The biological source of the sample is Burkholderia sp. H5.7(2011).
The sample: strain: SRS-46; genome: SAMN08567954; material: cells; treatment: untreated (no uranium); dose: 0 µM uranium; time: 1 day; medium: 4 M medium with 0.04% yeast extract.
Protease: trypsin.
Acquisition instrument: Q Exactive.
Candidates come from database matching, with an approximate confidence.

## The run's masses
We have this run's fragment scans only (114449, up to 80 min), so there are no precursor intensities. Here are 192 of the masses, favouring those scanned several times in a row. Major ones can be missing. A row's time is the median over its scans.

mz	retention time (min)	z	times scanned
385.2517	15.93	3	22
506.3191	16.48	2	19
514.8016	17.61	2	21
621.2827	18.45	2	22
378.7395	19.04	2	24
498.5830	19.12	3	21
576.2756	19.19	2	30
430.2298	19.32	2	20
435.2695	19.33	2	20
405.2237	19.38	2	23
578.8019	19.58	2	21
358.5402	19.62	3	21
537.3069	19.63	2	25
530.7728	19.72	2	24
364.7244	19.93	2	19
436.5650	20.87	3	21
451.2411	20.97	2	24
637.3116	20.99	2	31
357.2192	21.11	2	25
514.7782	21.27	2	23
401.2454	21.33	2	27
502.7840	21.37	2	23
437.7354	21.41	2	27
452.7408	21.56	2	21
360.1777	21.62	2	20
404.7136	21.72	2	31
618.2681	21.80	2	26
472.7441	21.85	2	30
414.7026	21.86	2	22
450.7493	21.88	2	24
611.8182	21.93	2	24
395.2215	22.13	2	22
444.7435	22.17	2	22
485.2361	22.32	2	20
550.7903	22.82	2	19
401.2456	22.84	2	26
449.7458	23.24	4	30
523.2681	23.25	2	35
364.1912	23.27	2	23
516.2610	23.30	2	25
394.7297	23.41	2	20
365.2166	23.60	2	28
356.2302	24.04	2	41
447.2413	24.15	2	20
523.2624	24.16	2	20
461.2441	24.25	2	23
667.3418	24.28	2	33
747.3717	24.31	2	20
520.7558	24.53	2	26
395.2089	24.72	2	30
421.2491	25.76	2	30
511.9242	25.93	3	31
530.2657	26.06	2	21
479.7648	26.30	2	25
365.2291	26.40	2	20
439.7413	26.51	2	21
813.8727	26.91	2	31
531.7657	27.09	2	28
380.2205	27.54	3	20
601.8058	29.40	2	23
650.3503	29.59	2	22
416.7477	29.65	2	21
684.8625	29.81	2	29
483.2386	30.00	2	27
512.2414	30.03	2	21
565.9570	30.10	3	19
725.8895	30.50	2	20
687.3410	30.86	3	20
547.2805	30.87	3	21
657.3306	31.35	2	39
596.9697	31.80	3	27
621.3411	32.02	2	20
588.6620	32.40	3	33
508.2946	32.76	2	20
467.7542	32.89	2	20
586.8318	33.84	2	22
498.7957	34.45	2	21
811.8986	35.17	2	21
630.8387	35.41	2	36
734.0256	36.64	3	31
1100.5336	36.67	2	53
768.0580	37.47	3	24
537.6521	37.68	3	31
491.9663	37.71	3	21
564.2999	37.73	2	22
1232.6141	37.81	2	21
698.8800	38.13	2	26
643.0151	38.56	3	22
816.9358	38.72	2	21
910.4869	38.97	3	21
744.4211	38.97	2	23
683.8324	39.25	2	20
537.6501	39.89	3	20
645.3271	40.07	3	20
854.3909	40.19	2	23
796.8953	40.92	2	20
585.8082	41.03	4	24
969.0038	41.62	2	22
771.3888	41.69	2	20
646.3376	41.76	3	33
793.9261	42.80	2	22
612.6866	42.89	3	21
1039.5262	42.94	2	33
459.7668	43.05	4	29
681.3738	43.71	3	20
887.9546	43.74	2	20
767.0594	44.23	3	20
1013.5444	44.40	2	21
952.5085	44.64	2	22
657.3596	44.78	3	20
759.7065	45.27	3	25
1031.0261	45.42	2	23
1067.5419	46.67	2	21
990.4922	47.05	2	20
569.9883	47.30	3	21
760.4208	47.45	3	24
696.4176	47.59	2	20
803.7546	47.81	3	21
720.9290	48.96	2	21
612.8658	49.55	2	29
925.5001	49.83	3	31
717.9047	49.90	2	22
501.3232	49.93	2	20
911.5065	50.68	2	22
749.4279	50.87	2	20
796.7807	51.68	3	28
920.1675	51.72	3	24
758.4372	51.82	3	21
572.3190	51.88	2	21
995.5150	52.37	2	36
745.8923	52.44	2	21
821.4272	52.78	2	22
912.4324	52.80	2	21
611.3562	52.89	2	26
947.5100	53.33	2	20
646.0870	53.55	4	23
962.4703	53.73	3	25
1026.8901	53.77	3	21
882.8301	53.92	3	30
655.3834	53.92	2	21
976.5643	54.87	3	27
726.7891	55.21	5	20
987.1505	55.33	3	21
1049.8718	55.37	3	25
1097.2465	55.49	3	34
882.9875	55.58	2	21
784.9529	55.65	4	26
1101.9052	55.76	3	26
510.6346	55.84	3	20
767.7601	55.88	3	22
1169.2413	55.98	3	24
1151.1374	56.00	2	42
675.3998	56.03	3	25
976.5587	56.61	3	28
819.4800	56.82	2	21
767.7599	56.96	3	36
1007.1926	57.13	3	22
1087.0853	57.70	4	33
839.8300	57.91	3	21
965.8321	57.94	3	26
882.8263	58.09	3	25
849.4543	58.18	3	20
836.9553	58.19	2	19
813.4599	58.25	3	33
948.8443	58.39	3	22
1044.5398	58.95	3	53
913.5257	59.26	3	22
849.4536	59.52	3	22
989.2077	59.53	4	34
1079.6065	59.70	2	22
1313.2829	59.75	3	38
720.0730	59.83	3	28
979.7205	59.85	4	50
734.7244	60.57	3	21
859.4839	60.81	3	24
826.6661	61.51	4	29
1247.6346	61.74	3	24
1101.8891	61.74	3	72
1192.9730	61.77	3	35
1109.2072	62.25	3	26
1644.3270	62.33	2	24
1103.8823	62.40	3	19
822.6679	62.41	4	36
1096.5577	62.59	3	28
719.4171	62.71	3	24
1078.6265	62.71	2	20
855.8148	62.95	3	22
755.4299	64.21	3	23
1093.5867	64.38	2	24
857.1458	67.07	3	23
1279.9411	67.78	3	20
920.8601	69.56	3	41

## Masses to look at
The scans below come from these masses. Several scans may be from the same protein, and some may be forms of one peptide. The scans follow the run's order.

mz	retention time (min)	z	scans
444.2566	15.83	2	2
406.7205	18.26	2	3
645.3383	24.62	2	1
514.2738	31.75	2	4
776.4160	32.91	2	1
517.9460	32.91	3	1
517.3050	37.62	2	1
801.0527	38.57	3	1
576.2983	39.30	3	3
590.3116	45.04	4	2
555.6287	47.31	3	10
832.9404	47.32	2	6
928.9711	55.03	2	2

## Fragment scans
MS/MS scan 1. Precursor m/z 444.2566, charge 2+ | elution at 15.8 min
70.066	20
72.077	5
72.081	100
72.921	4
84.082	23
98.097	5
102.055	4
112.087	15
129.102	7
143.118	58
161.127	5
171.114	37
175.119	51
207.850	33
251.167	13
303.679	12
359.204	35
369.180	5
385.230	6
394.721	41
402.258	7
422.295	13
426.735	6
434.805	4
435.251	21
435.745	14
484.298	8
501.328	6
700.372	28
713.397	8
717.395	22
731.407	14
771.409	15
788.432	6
Interpretation: VASEVARR
Chance of being right: 0.95
Marked peaks: 72.081 immonium V, 143.118 a2, 175.119 y1, 394.721 y7^2+, 171.114 b2, 359.204 y6^2+, 700.372 y6-NH3, 717.395 y6, 435.251 precursor-H2O^2+, 771.409 y7-NH3, 112.087 immonium R-NH3, 435.745 precursor-NH3^2+, 251.167 y4^2+, 713.397 b7, 484.298 y4-NH3, 402.258 y3, 788.432 y7, 501.328 y4, 385.230 y3-NH3, 369.180 b4-H2O, 102.055 immonium E

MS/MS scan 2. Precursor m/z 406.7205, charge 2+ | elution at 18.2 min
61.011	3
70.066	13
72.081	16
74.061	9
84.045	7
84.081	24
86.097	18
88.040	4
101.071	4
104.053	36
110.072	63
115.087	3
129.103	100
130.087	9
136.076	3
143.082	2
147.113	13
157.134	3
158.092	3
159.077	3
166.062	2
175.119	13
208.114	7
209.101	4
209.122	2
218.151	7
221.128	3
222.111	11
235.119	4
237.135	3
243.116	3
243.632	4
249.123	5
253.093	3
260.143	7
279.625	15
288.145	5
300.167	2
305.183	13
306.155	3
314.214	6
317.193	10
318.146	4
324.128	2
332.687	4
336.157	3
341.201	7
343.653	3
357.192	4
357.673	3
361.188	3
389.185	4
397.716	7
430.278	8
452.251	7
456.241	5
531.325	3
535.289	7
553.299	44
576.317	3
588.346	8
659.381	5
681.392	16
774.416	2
Interpretation: MKTFSAK
Chance of being right: 0.99
Marked peaks: 129.103 y1-H2O, 553.299 y5, 104.053 immonium M, 84.081 immonium K-NH3, 681.392 y6, 147.113 y1, 305.183 y3, 74.061 immonium T, 130.087 y1-NH3, 452.251 y4, 341.201 y6^2+, 535.289 y5-H2O, 397.716 precursor-H2O^2+, 218.151 y2, 260.143 b2, 332.687 y6-NH3^2+, 318.146 internal TFS-H2O, 361.188 b3, 336.157 internal TFS, 243.116 b2-NH3

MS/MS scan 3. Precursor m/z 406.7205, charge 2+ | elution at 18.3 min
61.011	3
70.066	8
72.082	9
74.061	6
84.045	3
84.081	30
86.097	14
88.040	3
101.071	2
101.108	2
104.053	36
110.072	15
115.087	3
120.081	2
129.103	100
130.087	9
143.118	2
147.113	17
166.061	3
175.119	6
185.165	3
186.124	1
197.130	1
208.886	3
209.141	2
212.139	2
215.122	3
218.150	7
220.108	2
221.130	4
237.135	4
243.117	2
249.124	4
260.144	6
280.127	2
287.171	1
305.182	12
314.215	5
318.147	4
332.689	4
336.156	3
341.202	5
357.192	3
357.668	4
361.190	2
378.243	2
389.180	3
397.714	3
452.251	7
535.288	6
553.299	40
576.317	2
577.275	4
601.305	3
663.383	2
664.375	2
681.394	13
Same precursor as scan 2 and at about the same time. Recurring here: scan 2's b3, y1, y2, y3, y4, y5, y6 and y6^2+.
Interpretation: MKTFSAK
Chance of being right: 0.99
Marked peaks: 129.103 y1-H2O, 553.299 y5, 104.053 immonium M, 84.081 immonium K-NH3, 147.113 y1, 681.394 y6, 305.182 y3, 130.087 y1-NH3, 452.251 y4, 218.150 y2, 74.061 immonium T, 260.144 b2, 535.288 y5-H2O, 341.202 y6^2+, 332.689 y6-NH3^2+, 249.124 internal TF, 318.147 internal TFS-H2O, 577.275 b5-H2O, 221.130 internal TF-CO, 397.714 precursor-H2O^2+, 336.156 internal TFS, 120.081 immonium F, 361.190 b3, 663.383 y6-H2O, 243.117 b2-NH3, 101.108 immonium K, 287.171 y3-H2O

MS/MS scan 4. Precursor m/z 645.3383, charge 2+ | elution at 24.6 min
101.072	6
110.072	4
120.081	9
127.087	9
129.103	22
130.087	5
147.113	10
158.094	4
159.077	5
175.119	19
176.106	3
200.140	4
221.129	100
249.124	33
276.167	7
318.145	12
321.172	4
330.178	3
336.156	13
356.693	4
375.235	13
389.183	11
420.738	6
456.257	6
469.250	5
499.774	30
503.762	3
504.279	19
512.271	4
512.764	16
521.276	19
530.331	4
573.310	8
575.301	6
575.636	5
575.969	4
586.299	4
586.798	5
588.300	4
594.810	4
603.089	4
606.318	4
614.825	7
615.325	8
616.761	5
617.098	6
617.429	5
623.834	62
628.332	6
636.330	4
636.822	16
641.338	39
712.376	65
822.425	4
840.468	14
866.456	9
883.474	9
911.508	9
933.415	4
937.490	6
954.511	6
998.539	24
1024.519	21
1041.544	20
Interpretation: TFSAK[Carbamyl]AHEVTR
Chance of being right: 0.90
Marked peaks: 221.129 a2, 712.376 y6, 641.338 y5, 249.124 b2, 1024.519 y9-NH3, 1041.544 y9, 175.119 y1, 504.279 y4, 521.276 y9^2+, 512.764 y9-NH3^2+, 636.822 precursor-NH3^2+, 375.235 y3, 336.156 b3, 318.145 b3-H2O, 389.183 b4-H2O, 120.081 immonium F, 866.456 y7-NH3, 883.474 y7, 276.167 y2, 954.511 y8, 937.490 y8-NH3, 159.077 internal SA, 586.798 y10-NH3^2+ isotope, 469.250 y8-NH3^2+, 158.094 y1-NH3, 110.072 immonium H, 636.330 precursor-H2O^2+, 586.299 y10-NH3^2+, 356.693 y6^2+, 321.172 y5^2+, 594.810 y10^2+, 512.271 y9-H2O^2+, 330.178 internal SAK[Carbamyl]

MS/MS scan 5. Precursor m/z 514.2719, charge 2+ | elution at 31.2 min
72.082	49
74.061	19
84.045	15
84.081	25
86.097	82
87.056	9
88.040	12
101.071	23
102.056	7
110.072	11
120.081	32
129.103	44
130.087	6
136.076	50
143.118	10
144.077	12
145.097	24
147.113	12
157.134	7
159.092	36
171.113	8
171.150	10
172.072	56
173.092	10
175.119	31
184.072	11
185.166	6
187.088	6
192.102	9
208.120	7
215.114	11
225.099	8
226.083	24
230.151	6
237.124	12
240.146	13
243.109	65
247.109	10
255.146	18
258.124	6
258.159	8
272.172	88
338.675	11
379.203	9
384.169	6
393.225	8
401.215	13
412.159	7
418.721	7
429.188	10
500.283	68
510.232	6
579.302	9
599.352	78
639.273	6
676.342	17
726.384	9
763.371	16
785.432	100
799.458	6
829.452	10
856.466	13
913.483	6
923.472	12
Interpretation: NGAWVVEPR
Chance of being right: 0.99
Marked peaks: 785.432 y6, 272.172 y2, 599.352 y5, 500.283 y4, 243.109 b3, 172.072 b2, 72.082 immonium V, 159.092 immonium W, 175.119 y1, 226.083 b3-NH3, 255.146 y2-NH3, 84.045 immonium E-H2O, 401.215 y3, 856.466 y7, 144.077 a2, 215.114 a3, 429.188 b4, 87.056 a1, 225.099 b3-H2O, 412.159 b4-NH3, 102.056 immonium E, 258.124 internal AW, 913.483 y8

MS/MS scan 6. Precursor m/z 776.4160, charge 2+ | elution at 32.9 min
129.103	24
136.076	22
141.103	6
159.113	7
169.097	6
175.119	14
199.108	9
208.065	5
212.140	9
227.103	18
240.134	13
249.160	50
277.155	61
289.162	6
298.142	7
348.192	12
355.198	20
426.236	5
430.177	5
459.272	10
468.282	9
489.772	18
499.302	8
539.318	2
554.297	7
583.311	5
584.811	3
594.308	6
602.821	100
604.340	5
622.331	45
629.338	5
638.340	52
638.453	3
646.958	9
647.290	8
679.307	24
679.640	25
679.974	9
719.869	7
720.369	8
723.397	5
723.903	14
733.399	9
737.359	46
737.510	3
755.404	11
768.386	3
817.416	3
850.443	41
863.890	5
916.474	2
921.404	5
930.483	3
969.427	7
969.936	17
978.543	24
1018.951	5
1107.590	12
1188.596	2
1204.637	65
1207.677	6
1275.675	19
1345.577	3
Interpretation: LYAPEKIDYAVNR
Chance of being right: 0.99
Marked peaks: 602.821 y10^2+, 1204.637 y10, 277.155 b2, 638.340 y11^2+, 249.160 a2, 737.359 y6, 622.331 y5, 850.443 y7, 978.543 y8, 136.076 immonium Y, 355.198 internal PEK, 1275.675 y11, 489.772 y8^2+, 227.103 internal PE, 175.119 y1, 1107.590 y9, 348.192 b3, 459.272 y4, 468.282 internal PEKI, 199.108 internal PE-CO, 720.369 y12^2+ isotope, 719.869 y12^2+, 298.142 internal APE, 554.297 y9^2+, 141.103 internal AP-CO, 289.162 y2, 594.308 y10-NH3^2+, 169.097 internal AP, 583.311 internal PEKID, 426.236 internal APEK, 629.338 y11-H2O^2+, 930.483 b8

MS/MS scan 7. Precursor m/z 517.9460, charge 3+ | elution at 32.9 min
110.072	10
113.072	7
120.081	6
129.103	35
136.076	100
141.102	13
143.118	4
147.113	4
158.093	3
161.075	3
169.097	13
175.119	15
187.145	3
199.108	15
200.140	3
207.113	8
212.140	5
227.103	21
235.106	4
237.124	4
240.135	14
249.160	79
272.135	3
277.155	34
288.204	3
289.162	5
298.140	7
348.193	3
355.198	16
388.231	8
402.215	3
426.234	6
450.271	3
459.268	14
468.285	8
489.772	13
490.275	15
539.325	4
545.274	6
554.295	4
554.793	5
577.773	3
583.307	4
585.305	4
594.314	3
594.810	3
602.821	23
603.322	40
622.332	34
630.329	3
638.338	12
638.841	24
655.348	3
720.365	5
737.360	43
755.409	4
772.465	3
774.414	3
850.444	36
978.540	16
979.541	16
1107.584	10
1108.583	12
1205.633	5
Same neutral mass as scan 6, in a different charge state and at about the same time. Recurring here: scan 6's y6, y7, y8, y8^2+, y9, y9^2+, y10^2+ and y11^2+.
Interpretation: LYAPEKIDYAVNR
Chance of being right: 0.99
Marked peaks: 136.076 immonium Y, 249.160 a2, 737.360 y6, 850.444 y7, 622.332 y5, 277.155 b2, 602.821 y10^2+, 227.103 internal PE, 979.541 y8 isotope, 355.198 internal PEK, 978.540 y8, 199.108 internal PE-CO, 175.119 y1, 490.275 y8^2+ isotope, 459.268 y4, 489.772 y8^2+, 169.097 internal AP, 141.102 internal AP-CO, 638.338 y11^2+, 1108.583 y9 isotope, 1107.584 y9, 468.285 internal PEKI, 388.231 y3, 207.113 internal YA-CO, 298.140 internal APE, 426.234 internal APEK, 289.162 y2, 554.793 y9^2+ isotope, 583.307 internal PEKID, 235.106 internal YA, 554.295 y9^2+, 158.093 y1-NH3, 272.135 y2-NH3, 348.193 b3, 402.215 y10^3+

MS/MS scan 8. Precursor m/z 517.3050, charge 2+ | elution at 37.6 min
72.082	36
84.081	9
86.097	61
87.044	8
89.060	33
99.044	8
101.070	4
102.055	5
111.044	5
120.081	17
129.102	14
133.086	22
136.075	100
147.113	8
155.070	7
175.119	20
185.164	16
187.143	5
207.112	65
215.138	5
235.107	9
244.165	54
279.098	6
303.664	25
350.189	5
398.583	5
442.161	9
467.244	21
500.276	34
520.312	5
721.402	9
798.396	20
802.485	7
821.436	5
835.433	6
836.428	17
Interpretation: no reliable match

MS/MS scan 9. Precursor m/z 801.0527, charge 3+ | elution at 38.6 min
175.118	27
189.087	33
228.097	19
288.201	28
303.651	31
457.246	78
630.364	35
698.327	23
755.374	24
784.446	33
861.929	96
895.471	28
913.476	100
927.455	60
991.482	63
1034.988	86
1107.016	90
Interpretation: TSGSSGAMTLLTEHDPADGRELR
Chance of being right: 0.90
Marked peaks: 913.476 y8, 861.929 y15^2+, 1107.016 y21^2+, 1034.988 y19^2+, 457.246 y8^2+, 991.482 y18^2+, 927.455 y16^2+, 630.364 y5, 189.087 b2, 895.471 y8-H2O, 288.201 y2, 175.118 y1, 698.327 y12^2+, 228.097 b3-H2O

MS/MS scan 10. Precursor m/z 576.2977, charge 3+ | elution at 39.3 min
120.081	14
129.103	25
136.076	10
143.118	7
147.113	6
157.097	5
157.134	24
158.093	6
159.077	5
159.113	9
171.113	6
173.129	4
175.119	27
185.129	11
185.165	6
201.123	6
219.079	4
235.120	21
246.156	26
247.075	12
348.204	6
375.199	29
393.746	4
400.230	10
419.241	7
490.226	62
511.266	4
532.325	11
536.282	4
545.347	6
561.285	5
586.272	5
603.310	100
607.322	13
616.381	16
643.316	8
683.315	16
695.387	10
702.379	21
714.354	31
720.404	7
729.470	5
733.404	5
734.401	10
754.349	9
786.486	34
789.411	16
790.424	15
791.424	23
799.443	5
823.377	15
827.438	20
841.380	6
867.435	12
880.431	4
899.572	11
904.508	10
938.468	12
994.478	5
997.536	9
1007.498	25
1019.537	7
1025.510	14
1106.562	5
Interpretation: ALPHLYGDASVLDEAR
Chance of being right: 0.99
Marked peaks: 603.310 y5, 490.226 y4, 714.354 y13-H2O^2+, 375.199 y3, 175.119 y1, 246.156 y2, 1007.498 b10-H2O, 157.134 a2, 235.120 internal PH, 702.379 y6, 683.315 internal PHLYGD, 789.411 y7, 1025.510 b10, 867.435 b8, 938.468 b9, 532.325 b5, 185.129 b2, 136.076 immonium Y, 695.387 b6, 734.401 b7-H2O, 419.241 b4, 158.093 y1-NH3, 348.204 internal LPH, 159.077 internal AS, 1106.562 b11-H2O, 511.266 internal PHLY

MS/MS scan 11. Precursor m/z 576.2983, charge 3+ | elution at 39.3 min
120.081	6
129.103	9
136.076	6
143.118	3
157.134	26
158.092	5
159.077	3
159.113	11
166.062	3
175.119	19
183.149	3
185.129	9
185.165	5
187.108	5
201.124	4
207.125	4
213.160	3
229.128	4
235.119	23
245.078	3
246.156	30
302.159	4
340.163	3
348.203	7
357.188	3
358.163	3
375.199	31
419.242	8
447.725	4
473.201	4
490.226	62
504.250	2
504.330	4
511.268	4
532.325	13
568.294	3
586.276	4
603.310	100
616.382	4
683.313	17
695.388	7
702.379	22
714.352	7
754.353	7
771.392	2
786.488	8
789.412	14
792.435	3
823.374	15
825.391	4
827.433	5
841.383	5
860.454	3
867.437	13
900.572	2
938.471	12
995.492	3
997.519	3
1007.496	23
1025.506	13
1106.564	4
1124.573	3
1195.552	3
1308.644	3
The same precursor as scan 10 and at about the same time. Shared peaks include scan 10's b10, y1, y2, y3, y4, y5, y6 and y7.
Interpretation: ALPHLYGDASVLDEAR
Chance of being right: 0.99
Marked peaks: 603.310 y5, 490.226 y4, 375.199 y3, 246.156 y2, 157.134 a2, 235.119 internal PH, 1007.496 b10-H2O, 702.379 y6, 175.119 y1, 683.313 internal PHLYGD, 789.412 y7, 532.325 b5, 867.437 b8, 1025.506 b10, 938.471 b9, 159.113 internal SV-CO, 185.129 b2, 419.242 b4, 714.352 y13-H2O^2+, 348.203 internal LPH, 695.388 b6, 136.076 immonium Y, 185.165 internal VL-CO, 158.092 y1-NH3, 187.108 internal SV, 504.330 a5, 207.125 internal PH-CO, 1106.564 b11-H2O, 302.159 y5^2+, 229.128 y2-NH3, 511.268 internal PHLY, 473.201 y4-NH3, 159.077 internal AS, 245.078 internal DE, 1124.573 b11, 1308.644 y12, 358.163 internal LDE, 1195.552 y11, 213.160 internal VL, 357.188 y3-H2O, 860.454 y8, 504.250 b10-H2O^2+

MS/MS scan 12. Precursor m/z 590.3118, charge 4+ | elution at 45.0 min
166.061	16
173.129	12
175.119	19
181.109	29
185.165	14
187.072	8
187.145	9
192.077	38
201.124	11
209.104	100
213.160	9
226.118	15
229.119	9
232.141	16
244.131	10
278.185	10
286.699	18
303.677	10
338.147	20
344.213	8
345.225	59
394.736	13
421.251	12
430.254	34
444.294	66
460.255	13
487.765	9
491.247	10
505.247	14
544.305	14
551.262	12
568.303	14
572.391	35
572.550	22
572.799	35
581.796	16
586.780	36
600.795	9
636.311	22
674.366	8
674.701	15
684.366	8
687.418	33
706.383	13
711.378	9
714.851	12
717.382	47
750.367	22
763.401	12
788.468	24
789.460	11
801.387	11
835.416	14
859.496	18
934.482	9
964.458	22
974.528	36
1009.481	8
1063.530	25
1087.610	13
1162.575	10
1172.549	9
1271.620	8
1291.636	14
Interpretation: AHEVTREWYVIDATDKVLGR
Chance of being right: 0.99
Marked peaks: 209.104 b2, 444.294 y4, 345.225 y3, 717.382 y18^3+, 974.528 y9, 586.780 b9^2+, 572.391 y5, 572.799 y19^4+ isotope, 430.254 y8^2+, 687.418 y6, 181.109 a2, 788.468 y7, 636.311 b10^2+, 572.550 y19^4+, 750.367 b12^2+, 338.147 b3, 175.119 y1, 859.496 y8, 286.699 y5^2+, 232.141 y2, 674.701 y17^3+ isotope, 505.247 b8^2+, 185.165 internal VI-CO, 544.305 y10^2+, 1087.610 y10, 394.736 y7^2+, 173.129 internal VT-CO, 421.251 y8-H2O^2+, 201.124 internal VT, 491.247 internal YVID, 244.131 internal DK, 278.185 y5-NH3^2+, 1172.549 b9, 229.119 internal EV, 487.765 y9^2+, 213.160 internal VI, 1009.481 b8, 1271.620 b10, 344.213 y6^2+, 674.366 y17^3+, 187.072 internal DA

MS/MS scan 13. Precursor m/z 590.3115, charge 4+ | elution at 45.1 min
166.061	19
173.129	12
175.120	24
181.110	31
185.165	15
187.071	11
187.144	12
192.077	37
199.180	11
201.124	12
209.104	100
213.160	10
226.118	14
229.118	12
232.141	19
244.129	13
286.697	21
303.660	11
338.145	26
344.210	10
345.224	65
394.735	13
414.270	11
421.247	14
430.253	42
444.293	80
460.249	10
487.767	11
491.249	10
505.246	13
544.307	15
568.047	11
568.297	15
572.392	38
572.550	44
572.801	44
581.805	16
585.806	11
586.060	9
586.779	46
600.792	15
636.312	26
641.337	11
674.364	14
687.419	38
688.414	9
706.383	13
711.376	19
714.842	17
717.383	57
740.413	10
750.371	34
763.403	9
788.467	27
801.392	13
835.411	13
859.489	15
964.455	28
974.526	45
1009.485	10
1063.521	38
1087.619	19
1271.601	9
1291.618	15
The same precursor as scan 12 and at about the same time. The peaks in common include that scan's y8^2+, y9, y9^2+, y10, y10^2+, y17^3+, y18^3+ and y19^4+.
Interpretation: AHEVTREWYVIDATDKVLGR
Chance of being right: 0.99
Marked peaks: 209.104 b2, 444.293 y4, 345.224 y3, 717.383 y18^3+, 586.779 b9^2+, 974.526 y9, 572.550 y19^4+, 572.801 y19^4+ isotope, 430.253 y8^2+, 687.419 y6, 572.392 y5, 750.371 b12^2+, 181.110 a2, 788.467 y7, 636.312 b10^2+, 338.145 b3, 175.120 y1, 286.697 y5^2+, 232.141 y2, 1087.619 y10, 859.489 y8, 185.165 internal VI-CO, 544.307 y10^2+, 421.247 y8-H2O^2+, 674.364 y17^3+, 394.735 y7^2+, 244.129 internal DK, 505.246 b8^2+, 229.118 internal EV, 173.129 internal VT-CO, 201.124 internal VT, 187.071 internal DA, 487.767 y9^2+, 641.337 y16^3+, 585.806 precursor-H2O^4+, 1009.485 b8, 344.210 y6^2+, 213.160 internal VI, 491.249 internal YVID, 586.060 precursor-NH3^4+, 1271.601 b10

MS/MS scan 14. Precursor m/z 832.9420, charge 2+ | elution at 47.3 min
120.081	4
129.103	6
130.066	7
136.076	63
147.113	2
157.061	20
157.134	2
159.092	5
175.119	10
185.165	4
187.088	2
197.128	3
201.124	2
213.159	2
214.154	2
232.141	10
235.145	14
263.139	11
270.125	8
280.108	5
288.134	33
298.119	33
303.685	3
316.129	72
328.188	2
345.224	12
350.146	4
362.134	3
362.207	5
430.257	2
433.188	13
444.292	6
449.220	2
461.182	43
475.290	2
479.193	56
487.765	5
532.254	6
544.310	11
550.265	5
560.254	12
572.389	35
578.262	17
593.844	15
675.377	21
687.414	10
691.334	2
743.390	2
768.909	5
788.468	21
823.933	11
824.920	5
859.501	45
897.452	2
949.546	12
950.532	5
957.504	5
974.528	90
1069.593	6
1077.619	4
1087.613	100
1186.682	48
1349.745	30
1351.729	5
Against scan 13, the neutral mass is about 693.35 Da lighter. The peaks in common include scan 13's y6, y7, y8, y8^2+, y9, y9^2+, y10 and y10^2+. Moved by the same mass: scan 13's b8 to 316.129 (b2 here), b10 to 578.262 (b4 here).
Interpretation: EWYVIDATDKVLGR
Chance of being right: 0.99
Marked peaks: 1087.613 y10, 974.528 y9, 316.129 b2, 136.076 immonium Y, 479.193 b3, 1186.682 y11, 859.501 y8, 461.182 b3-H2O, 572.389 y5, 288.134 a2, 298.119 b2-H2O, 1349.745 y12, 788.468 y7, 675.377 y12^2+, 578.262 b4, 593.844 y11^2+, 235.145 internal YV-CO, 560.254 b4-H2O, 345.224 y3, 544.310 y10^2+, 263.139 internal YV, 823.933 precursor-H2O^2+, 232.141 y2, 175.119 y1, 687.414 y6, 444.292 y4, 1069.593 y10-H2O, 550.265 a4, 957.504 y9-NH3, 159.092 immonium W, 487.765 y9^2+, 185.165 internal VI-CO, 213.159 internal VI, 328.188 internal VID, 430.257 y8^2+, 449.220 internal WYV

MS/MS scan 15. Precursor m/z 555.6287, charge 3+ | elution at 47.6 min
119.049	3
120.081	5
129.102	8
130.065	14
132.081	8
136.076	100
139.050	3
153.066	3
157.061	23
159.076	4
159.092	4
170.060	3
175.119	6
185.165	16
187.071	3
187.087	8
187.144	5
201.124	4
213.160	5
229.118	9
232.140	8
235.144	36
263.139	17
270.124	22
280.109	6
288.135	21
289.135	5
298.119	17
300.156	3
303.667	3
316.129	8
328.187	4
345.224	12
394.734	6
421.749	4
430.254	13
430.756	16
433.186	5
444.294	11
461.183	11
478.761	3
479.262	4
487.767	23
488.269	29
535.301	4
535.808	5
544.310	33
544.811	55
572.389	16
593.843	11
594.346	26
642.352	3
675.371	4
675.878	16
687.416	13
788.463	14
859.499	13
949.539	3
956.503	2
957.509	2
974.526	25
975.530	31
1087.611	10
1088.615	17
The same neutral mass as scan 14, in a different charge state and at about the same time. The peaks in common include scan 14's y8, y8^2+, y9, y9^2+, y10, y10^2+, y11^2+ and y12^2+.
Interpretation: EWYVIDATDKVLGR
Chance of being right: 0.99
Marked peaks: 136.076 immonium Y, 235.144 internal YV-CO, 544.310 y10^2+, 975.530 y9 isotope, 974.526 y9, 487.767 y9^2+, 288.135 a2, 298.119 b2-H2O, 263.139 internal YV, 185.165 internal VI-CO, 572.389 y5, 788.463 y7, 859.499 y8, 430.254 y8^2+, 687.416 y6, 345.224 y3, 593.843 y11^2+, 461.183 b3-H2O, 444.294 y4, 1087.611 y10, 229.118 internal ID, 316.129 b2, 232.140 y2, 175.119 y1, 394.734 y7^2+, 213.160 internal VI, 675.371 y12^2+, 159.092 immonium W, 328.187 internal VID, 201.124 internal ID-CO, 535.301 y10-H2O^2+, 159.076 internal DA-CO, 479.262 y9-H2O^2+ isotope, 478.761 y9-H2O^2+, 187.071 internal DA, 300.156 internal IDA, 957.509 y9-NH3

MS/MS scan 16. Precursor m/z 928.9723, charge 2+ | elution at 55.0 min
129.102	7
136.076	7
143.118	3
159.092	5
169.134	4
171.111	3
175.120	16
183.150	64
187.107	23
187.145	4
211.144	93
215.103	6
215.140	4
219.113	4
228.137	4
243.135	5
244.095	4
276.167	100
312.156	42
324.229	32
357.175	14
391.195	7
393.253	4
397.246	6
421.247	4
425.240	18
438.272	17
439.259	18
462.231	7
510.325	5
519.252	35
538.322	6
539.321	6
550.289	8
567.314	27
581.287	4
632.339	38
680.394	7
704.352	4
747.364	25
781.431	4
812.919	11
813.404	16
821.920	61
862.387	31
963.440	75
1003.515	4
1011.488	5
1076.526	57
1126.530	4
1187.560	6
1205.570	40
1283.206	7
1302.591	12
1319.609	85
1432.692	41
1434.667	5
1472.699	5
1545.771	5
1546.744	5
Interpretation: DVPLLNELTDDLGADTR
Chance of being right: 0.99
Marked peaks: 276.167 y2, 211.144 internal PL, 1319.609 y12, 963.440 y9, 183.150 internal PL-CO, 821.920 y15^2+, 1076.526 y10, 312.156 b3, 1432.692 y13, 1205.570 y11, 632.339 y6, 519.252 y5, 324.229 internal PLL, 862.387 y8, 567.314 internal PLLNE, 747.364 y7, 187.107 a2, 425.240 b4, 438.272 internal PLLN, 175.120 y1, 813.404 y15-NH3^2+, 357.175 internal LNE, 1302.591 y12-NH3, 812.919 y15-H2O^2+, 680.394 internal PLLNEL, 391.195 y3, 462.231 y4, 215.103 b2, 397.246 a4, 538.322 b5, 1187.560 y11-H2O, 1545.771 y14, 243.135 internal EL, 215.140 internal LT, 244.095 internal NE, 187.145 internal LT-CO

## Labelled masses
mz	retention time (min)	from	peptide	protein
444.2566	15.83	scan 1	VASEVARR	rplM
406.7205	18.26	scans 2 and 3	MKTFSAK	rplM
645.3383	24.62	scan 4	TFSAK[Carbamyl]AHEVTR	rplM
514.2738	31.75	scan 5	NGAWVVEPR	hisZ
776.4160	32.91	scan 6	LYAPEKIDYAVNR	Glutathione S-transferase (A0A119JD51)
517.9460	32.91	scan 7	LYAPEKIDYAVNR	Glutathione S-transferase (A0A119JD51)
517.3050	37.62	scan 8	no label	-
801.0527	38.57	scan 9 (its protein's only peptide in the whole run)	TSGSSGAMTLLTEHDPADGRELR	ATPase (A0A125EE30) (rests on one peptide)
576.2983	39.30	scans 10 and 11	ALPHLYGDASVLDEAR	hisZ
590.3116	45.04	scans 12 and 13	AHEVTREWYVIDATDKVLGR	rplM
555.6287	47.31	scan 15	EWYVIDATDKVLGR	rplM
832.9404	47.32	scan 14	EWYVIDATDKVLGR	rplM
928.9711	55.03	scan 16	DVPLLNELTDDLGADTR	hisZ

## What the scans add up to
- Scans 1, 2, 3, 4, 12, 13, 14 and 15: 5 peptides of Large ribosomal subunit protein uL13 (rplM, A0AAE8T5N5, Burkholderia cepacia). These scans cover residues 35-69 of its 176 residues.
- Scans 5, 10, 11 and 16: 3 peptides of ATP phosphoribosyltransferase regulatory subunit (hisZ, A0A102NDQ6, Burkholderia ubonensis). These scans cover residues 191-207, 212-227 and 374-382 of its 382 residues.